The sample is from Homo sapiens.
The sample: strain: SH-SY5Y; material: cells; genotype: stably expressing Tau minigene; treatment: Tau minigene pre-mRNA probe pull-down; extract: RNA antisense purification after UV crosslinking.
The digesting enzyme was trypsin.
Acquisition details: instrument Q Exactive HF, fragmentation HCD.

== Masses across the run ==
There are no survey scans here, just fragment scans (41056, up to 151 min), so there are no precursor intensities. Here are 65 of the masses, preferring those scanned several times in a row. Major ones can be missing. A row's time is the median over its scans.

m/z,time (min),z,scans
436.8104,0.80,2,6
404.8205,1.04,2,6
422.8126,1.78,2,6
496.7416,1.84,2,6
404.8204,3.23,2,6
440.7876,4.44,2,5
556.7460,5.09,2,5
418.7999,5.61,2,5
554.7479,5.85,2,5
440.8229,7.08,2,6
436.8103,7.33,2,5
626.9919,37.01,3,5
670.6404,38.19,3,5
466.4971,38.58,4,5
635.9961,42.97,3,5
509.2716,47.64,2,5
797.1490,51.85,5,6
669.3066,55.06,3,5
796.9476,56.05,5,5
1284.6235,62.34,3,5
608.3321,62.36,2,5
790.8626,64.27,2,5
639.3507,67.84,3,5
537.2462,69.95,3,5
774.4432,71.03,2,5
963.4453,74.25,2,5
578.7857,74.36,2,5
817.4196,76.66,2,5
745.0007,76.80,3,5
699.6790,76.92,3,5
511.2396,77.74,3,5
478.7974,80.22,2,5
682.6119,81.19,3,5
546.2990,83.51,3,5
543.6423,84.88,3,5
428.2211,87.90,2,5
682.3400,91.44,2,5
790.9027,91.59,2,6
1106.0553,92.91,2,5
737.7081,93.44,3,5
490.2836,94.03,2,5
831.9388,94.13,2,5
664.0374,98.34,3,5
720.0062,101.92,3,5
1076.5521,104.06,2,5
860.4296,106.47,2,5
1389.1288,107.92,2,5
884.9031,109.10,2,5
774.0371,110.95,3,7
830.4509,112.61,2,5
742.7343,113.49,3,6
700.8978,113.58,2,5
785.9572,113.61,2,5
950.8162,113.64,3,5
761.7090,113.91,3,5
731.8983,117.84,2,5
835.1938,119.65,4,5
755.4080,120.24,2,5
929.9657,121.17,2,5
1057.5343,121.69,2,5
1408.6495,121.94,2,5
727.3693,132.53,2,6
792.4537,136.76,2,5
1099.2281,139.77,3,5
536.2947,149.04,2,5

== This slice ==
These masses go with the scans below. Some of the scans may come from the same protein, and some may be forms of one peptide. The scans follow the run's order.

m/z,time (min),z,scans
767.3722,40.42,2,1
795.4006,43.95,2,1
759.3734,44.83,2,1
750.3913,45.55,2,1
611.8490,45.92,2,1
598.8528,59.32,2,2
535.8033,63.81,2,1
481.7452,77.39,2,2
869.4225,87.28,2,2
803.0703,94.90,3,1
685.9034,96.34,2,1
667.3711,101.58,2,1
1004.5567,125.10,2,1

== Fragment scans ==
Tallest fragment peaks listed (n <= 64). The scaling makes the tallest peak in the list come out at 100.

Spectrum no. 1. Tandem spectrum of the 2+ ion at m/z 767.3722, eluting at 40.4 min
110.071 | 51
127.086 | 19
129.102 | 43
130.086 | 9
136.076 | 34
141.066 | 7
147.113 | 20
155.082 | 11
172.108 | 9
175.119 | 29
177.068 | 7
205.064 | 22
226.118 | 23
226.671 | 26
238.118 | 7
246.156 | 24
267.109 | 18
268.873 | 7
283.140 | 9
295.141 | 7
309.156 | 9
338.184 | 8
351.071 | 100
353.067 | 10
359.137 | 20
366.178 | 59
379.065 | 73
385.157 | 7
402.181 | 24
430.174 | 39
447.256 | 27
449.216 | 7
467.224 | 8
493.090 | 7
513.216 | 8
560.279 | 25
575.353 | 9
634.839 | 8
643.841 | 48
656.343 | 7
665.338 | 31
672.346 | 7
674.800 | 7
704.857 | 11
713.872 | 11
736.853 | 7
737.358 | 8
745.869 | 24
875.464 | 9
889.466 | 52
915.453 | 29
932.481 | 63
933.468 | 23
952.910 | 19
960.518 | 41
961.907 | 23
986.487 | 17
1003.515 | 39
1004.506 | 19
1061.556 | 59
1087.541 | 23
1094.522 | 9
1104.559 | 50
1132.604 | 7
Assigned peaks:
- 147.113: y1 +K
- 447.256: y4 +SNV
- 875.464: y8
- 932.481: y9 +G
- 1003.515: y10 +A
- 1104.559: y11 +T
- 665.338: y14(2+) +PGA
- 205.064: b2 +M[+15.9949]G
- 359.137: b4 +PG
- 430.174: b5 +A
- 129.102: y1-H2O
- 130.086: y1-NH3
- 915.453: y9-NH3
- 986.487: y10-NH3
- 1087.541: y11-NH3
- 656.343: y14-H2O(2+)
- 141.066: b2-CH4SO
- 238.118: b3-CH4SO
- 295.141: b4-CH4SO
- 366.178: b5-CH4SO
- 467.224: b6-CH4SO
- 513.216: b6-H2O
- 177.068: a2
- 402.181: a5
- 226.118: internal PGA
- 283.140: internal GPGA
Best match: M[+15.9949]GPGATAGGAEK[+43.0058]SNVK [30%]

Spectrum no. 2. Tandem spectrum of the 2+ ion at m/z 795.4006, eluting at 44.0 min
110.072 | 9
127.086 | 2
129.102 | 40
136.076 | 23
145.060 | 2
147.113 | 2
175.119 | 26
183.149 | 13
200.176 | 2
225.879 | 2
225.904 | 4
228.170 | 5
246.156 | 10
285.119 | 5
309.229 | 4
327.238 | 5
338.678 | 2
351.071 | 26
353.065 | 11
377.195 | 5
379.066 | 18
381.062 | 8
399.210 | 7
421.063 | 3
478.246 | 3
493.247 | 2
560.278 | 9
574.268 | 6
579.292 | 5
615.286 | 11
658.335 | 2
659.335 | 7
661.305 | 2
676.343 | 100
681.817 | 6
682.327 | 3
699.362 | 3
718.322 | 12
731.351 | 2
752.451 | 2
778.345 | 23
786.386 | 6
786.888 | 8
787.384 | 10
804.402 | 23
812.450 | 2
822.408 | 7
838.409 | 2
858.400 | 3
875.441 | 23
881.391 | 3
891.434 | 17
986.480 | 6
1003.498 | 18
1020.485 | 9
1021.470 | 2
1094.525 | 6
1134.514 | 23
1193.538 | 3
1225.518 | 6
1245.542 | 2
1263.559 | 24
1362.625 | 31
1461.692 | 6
Assigned peaks:
- 175.119: y1 +R
- 399.210: y3 +SH
- 615.286: y5 +SE
- 778.345: y6 +Y
- 891.434: y7 +I
- 1134.514: y9 +NE
- 1263.559: y10 +E
- 1362.625: y11 +V
- 681.817: y11(2+)
- 1461.692: y12 +V
- 731.351: y12(2+)
- 228.170: b2 +KV
- 327.238: b3 +V
- 699.362: b6 +ENE
- 812.450: b7 +I
- 1245.542: y10-H2O
- 309.229: b3-H2O
- 200.176: a2
- 786.386: parent-H2O(2+)
- 786.888: parent-NH3(2+)
- 110.072: immonium H
- 136.076: immonium Y
- 787.384: parent-NH3(2+)+i
Best match: KVVENEIYSESHR [99%]

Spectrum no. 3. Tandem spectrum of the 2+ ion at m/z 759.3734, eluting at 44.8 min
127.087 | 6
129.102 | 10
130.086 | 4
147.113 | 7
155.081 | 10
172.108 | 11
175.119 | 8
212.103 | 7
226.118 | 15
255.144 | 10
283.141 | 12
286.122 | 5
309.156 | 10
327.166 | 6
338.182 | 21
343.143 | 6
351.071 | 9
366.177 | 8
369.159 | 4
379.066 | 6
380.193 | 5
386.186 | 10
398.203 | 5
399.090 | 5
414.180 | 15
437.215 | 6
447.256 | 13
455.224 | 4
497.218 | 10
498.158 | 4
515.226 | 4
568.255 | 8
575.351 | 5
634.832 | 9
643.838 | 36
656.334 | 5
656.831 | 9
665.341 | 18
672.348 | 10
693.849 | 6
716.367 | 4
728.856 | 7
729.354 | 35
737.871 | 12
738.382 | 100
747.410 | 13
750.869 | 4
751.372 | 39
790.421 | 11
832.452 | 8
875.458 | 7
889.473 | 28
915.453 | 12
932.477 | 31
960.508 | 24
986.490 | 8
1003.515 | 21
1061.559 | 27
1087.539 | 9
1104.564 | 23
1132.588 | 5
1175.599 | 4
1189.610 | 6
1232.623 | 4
Assigned peaks:
- 147.113: y1 +K
- 447.256: y4 +SNV
- 875.458: y8
- 932.477: y9 +G
- 1003.515: y10 +A
- 1104.564: y11 +T
- 1175.599: y12 +A
- 1232.623: y13 +G
- 665.341: y14(2+) +P
- 693.849: y15(2+) +G
- 286.122: b3 +MGP
- 343.143: b4 +G
- 414.180: b5 +A
- 515.226: b6 +T
- 129.102: y1-H2O
- 130.086: y1-NH3
- 915.453: y9-NH3
- 986.490: y10-NH3
- 1087.539: y11-NH3
- 656.334: y14-H2O(2+)
- 656.831: y14-NH3(2+)
- 497.218: b6-H2O
- 568.255: b7-H2O
- 386.186: a5
- 212.103: internal GPG
- 226.118: internal PGA
- 283.141: internal GPGA
- 327.166: internal PGAT
- 398.203: internal PGATA
- 455.224: internal PGATAG
Best match: MGPGATAGGAEK[+43.0058]SNVK [60%]

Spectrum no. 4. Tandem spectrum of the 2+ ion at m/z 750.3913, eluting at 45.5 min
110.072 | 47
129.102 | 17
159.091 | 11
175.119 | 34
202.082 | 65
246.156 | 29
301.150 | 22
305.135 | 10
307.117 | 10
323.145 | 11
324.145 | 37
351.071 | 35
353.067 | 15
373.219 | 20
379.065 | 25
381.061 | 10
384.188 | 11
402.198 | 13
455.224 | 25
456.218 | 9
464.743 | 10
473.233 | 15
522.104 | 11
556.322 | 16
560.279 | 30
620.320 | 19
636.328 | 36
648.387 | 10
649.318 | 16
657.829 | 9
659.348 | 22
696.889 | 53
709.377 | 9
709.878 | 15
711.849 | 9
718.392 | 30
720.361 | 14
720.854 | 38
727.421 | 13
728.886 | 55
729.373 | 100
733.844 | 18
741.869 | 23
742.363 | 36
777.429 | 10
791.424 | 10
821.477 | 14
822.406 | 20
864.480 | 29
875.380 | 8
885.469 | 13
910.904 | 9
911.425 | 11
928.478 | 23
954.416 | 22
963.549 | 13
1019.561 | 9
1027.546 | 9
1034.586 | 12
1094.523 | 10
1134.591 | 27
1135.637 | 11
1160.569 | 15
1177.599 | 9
Assigned peaks:
- 175.119: y1 +R
- 620.320: y5
- 791.424: y6 +K[+43.0058]
- 928.478: y7 +H
- 464.743: y7(2+)
- 1027.546: y8 +V
- 202.082: b2 +SN
- 301.150: b3 +V
- 402.198: b4 +T
- 473.233: b5 +A
- 556.322: y5-CH4SO
- 727.421: y6-CH4SO
- 864.480: y7-CH4SO
- 963.549: y8-CH4SO
- 1034.586: y9-CH4SO
- 1135.637: y10-CH4SO
- 384.188: b4-H2O
- 455.224: b5-H2O
- 718.392: parent-CH4SO(2+)
- 110.072: immonium H
Best match: SNVTAVHK[+43.0058]ANIM[+15.9949]R [90%]

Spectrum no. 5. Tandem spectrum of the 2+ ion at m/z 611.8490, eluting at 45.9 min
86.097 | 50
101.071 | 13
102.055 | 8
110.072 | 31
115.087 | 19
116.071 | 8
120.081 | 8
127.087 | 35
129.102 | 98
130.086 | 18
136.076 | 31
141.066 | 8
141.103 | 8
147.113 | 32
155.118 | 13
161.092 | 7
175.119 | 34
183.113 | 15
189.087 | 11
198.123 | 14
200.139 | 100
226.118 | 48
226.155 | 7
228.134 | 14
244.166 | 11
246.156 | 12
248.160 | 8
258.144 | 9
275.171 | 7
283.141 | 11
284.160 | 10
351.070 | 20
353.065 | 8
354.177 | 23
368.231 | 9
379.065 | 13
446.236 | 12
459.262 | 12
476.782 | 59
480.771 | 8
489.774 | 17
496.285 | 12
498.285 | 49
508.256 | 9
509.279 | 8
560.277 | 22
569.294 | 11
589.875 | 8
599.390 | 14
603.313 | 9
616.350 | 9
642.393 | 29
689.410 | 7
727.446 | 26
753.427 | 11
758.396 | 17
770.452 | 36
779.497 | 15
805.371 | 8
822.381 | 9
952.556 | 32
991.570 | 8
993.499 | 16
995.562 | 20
Assigned peaks:
- 147.113: y1 +K
- 275.171: y2 +Q
- 642.393: y5 +PVK[+43.0058]
- 770.452: y7 +GA
- 995.562: y9 +PQ
- 498.285: y9(2+)
- 228.134: b2 +NI
- 129.102: y1-H2O
- 130.086: y1-NH3
- 258.144: y2-NH3
- 753.427: y7-NH3
- 489.774: y9-NH3(2+)
- 200.139: a2
- 226.118: internal GAP
- 283.141: internal PQG
- 354.177: internal PQGA
- 368.231: internal PVK[+43.0058]
- 496.285: internal PVK[+43.0058]Q
- 86.097: immonium L/I
- 101.071: immonium Q
Best match: NIPQGAPVK[+43.0058]QK [85%]

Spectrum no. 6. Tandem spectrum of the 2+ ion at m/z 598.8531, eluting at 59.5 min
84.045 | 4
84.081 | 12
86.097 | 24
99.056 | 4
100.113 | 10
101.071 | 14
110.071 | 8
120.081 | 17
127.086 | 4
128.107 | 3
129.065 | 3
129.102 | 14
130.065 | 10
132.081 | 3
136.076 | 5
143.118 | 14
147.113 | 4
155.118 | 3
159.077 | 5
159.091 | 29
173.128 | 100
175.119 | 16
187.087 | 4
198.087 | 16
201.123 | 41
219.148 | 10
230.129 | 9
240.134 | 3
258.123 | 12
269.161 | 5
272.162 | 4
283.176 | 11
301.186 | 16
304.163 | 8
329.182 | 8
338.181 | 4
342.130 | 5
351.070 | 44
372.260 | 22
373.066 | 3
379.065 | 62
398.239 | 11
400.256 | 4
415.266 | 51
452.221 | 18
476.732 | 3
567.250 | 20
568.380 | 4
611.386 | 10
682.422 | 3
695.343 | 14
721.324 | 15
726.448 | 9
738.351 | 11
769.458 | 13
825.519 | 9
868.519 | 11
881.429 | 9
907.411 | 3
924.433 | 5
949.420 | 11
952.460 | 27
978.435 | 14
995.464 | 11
Assigned peaks:
- 147.113: y1 +K
- 415.266: y3 +PK[+43.0058]
- 611.386: y5 +PV
- 682.422: y6 +A
- 769.458: y7 +S
- 868.519: y8 +V
- 159.077: b2 +GT
- 329.182: b4 +GI
- 129.102: y1-H2O
- 301.186: y2-NH3
- 398.239: y3-NH3
- 198.087: b3-H2O
- 84.081: immonium K-NH3
- 86.097: immonium L/I
Best match: GTGIVSAPVPK[+43.0058]K [90%]

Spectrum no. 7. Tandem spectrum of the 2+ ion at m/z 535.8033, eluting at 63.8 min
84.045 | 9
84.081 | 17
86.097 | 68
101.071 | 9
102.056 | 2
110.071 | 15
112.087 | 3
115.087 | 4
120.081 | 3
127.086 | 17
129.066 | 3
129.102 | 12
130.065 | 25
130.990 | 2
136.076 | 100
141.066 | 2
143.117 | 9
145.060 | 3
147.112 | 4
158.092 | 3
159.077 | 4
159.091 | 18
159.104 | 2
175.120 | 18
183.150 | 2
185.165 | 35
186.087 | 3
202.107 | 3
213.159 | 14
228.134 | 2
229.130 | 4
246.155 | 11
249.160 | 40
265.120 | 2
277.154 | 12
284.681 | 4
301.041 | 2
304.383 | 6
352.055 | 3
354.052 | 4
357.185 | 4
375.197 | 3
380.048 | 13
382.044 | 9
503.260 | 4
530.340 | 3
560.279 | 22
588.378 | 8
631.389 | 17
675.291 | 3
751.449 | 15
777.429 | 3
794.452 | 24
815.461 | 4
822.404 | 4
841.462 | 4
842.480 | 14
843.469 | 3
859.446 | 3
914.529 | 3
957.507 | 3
Assigned peaks:
- 175.120: y1 +R
- 530.340: y4 +AK[+43.0058]L
- 631.389: y5 +T
- 794.452: y6 +Y
- 957.507: y7 +Y
- 277.154: b2 +LY
- 158.092: y1-NH3
- 777.429: y6-NH3
- 249.160: a2
- 265.120: internal YT
- 86.097: immonium L/I
- 112.087: immonium R-NH3
- 136.076: immonium Y
Best match: LYYTAK[+43.0058]LR [85%]

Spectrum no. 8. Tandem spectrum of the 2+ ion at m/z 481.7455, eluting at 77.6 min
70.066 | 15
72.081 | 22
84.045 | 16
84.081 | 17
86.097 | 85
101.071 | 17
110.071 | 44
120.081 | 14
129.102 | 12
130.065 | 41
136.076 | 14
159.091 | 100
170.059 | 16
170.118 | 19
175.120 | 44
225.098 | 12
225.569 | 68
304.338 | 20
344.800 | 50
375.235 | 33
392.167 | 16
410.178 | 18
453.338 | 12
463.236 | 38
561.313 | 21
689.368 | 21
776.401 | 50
Assigned peaks:
- 175.120: y1 +R
- 375.235: y3 +SL
- 561.313: y4 +W
- 689.368: y5 +Q
- 776.401: y6 +S
- 84.045: immonium Q-NH3
- 86.097: immonium L/I
- 101.071: immonium Q
- 159.091: immonium W
Best match: WSQWSLR [99%]

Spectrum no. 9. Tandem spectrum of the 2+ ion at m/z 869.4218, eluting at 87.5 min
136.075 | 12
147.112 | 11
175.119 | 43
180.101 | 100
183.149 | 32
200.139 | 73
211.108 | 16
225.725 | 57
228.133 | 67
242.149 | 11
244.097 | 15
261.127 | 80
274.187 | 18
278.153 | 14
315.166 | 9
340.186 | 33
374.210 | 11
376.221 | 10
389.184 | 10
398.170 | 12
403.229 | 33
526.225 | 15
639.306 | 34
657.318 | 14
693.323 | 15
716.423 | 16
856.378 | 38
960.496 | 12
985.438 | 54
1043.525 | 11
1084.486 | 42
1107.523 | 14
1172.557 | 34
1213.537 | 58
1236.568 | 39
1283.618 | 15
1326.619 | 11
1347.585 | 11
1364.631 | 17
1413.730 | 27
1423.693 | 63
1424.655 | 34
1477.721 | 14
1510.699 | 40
Assigned peaks:
- 147.112: y1 +K
- 278.153: y2 +M
- 693.323: y6
- 856.378: y7 +Y
- 985.438: y8 +E
- 1084.486: y9 +V
- 1213.537: y10 +E
- 1326.619: y11 +I
- 1423.693: y12 +P
- 1510.699: y13 +S
- 228.133: b2 +NI
- 315.166: b3 +S
- 261.127: y2-NH3
- 389.184: y3-H2O
- 211.108: b2-NH3
- 200.139: a2
- 340.186: internal PIE
- 136.075: immonium Y
Best match: NISPIEVEYSQAEMK [99%]

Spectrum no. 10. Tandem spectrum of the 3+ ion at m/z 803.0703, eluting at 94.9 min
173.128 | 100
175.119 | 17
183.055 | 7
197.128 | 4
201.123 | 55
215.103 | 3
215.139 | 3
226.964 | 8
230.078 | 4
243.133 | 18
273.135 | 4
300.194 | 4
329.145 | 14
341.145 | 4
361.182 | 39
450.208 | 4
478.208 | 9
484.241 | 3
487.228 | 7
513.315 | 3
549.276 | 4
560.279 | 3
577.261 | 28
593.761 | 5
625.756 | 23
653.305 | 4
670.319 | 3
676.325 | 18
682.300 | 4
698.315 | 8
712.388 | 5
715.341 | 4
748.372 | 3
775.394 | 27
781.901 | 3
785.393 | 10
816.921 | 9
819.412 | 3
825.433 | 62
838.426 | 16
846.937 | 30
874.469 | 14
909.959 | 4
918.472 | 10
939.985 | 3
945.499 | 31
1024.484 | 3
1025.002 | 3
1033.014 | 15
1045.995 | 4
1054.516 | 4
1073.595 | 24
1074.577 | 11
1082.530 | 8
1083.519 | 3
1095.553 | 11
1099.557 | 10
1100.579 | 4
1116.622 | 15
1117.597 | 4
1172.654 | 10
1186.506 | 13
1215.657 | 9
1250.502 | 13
Assigned peaks: -
Best match: no reliable match

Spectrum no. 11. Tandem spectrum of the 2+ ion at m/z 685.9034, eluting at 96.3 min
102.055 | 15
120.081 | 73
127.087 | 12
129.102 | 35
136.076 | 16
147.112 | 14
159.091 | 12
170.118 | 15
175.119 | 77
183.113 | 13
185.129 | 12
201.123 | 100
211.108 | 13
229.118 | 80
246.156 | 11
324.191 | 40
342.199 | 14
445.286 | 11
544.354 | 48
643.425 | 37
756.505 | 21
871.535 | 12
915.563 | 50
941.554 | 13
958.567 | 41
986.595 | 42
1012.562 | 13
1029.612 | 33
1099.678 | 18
Assigned peaks:
- 175.119: y1 +R
- 445.286: y3 +K[+43.0058]V
- 544.354: y4 +V
- 643.425: y5 +V
- 756.505: y6 +L
- 871.535: y7 +D
- 958.567: y8 +S
- 1029.612: y9 +A
- 229.118: b2 +EV
- 342.199: b3 +L
- 941.554: y8-NH3
- 1012.562: y9-NH3
- 211.108: b2-H2O
- 324.191: b3-H2O
- 102.055: a1
- 201.123: a2
- 185.129: internal LA
Best match: EVLASDLVVK[+43.0058]VR [90%]

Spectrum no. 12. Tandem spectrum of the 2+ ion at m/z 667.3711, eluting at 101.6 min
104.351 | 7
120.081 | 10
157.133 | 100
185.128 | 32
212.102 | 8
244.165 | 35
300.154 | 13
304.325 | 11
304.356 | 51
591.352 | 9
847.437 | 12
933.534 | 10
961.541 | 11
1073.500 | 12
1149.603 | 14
Assigned peaks:
- 244.165: y2 +PK
- 591.352: y5 +FSL
- 933.534: y8 +TQL
- 1149.603: y10 +DT
- 185.128: b2 +AI
- 300.154: b3 +D
- 157.133: a2
- 120.081: immonium F
Best match: AIDTTQLFSLPK [90%]

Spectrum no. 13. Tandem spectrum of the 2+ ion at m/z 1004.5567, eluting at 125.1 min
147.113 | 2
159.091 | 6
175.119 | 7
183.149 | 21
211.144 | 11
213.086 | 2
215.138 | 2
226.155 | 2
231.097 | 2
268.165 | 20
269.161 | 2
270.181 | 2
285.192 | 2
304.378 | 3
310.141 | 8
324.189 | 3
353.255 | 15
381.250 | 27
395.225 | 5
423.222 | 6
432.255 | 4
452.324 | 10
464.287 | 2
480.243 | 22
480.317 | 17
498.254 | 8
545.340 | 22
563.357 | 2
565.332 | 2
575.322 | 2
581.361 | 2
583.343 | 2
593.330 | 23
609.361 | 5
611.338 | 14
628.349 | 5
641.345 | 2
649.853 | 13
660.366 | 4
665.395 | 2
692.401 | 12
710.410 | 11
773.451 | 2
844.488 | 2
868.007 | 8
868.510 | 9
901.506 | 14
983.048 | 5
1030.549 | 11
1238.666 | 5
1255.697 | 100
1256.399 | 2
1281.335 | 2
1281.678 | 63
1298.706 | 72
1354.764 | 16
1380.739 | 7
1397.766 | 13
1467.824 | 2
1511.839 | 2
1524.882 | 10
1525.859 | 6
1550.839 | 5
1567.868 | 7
Assigned peaks:
- 175.119: y1 +R
- 432.255: y4 +SGL
- 545.340: y5 +L
- 660.366: y6 +D
- 773.451: y7 +L
- 844.488: y8 +A
- 901.506: y9 +G
- 1030.549: y10 +E
- 1298.706: y12 +PK[+43.0058]
- 649.853: y12(2+)
- 1397.766: y13 +V
- 1567.868: y15 +GL
- 231.097: b2 +ET
- 498.254: b5 +PIG
- 611.338: b6 +L
- 710.410: b7 +V
- 1281.678: y12-NH3
- 641.345: y12-NH3(2+)
- 1380.739: y13-NH3
- 1550.839: y15-NH3
- 213.086: b2-H2O
- 310.141: b3-H2O
- 423.222: b4-H2O
- 480.243: b5-H2O
- 593.330: b6-H2O
- 692.401: b7-H2O
- 583.343: a6
- 183.149: internal PI-CO
- 211.144: internal PI
- 268.165: internal PIG
- 269.161: internal PK[+43.0058]
- 270.181: internal GLV
- 381.250: internal PIGL
- 480.317: internal PIGLV
Best match: ETPIGLVPK[+43.0058]EGALDLSGLR [90%]

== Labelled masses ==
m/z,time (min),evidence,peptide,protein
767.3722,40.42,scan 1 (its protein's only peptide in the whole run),M[+15.9949]GPGATAGGAEK[+43.0058]SNVK (only a guess),"RAB1A, if the peptide is right (rests on one peptide)"
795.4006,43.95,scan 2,KVVENEIYSESHR,RCC1L
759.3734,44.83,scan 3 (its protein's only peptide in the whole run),MGPGATAGGAEK[+43.0058]SNVK (uncertain),"RAB1A, if the peptide is right (rests on one peptide)"
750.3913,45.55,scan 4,SNVTAVHK[+43.0058]ANIM[+15.9949]R,IDH3A
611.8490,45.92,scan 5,NIPQGAPVK[+43.0058]QK,NNT
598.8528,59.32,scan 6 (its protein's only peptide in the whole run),GTGIVSAPVPK[+43.0058]K,RPS2 (rests on one peptide)
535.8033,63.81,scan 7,LYYTAK[+43.0058]LR,DBH
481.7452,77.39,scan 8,WSQWSLR,PPOX
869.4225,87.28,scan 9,NISPIEVEYSQAEMK,RTL1
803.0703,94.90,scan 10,unknown,-
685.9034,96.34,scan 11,EVLASDLVVK[+43.0058]VR,NNT
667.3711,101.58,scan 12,AIDTTQLFSLPK,PCK2
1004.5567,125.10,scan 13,ETPIGLVPK[+43.0058]EGALDLSGLR,PCK2

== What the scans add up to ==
- Scans 5 and 11: 2 peptides of NAD(P) transhydrogenase, mitochondrial (NNT, Q13423). These scans cover residues 118-129 and 443-453 of its 1086 residues.
- Scans 12 and 13: 2 peptides of Phosphoenolpyruvate carboxykinase [GTP], mitochondrial (PCK2, Q16822). These scans cover residues 570-600 of its 640 residues.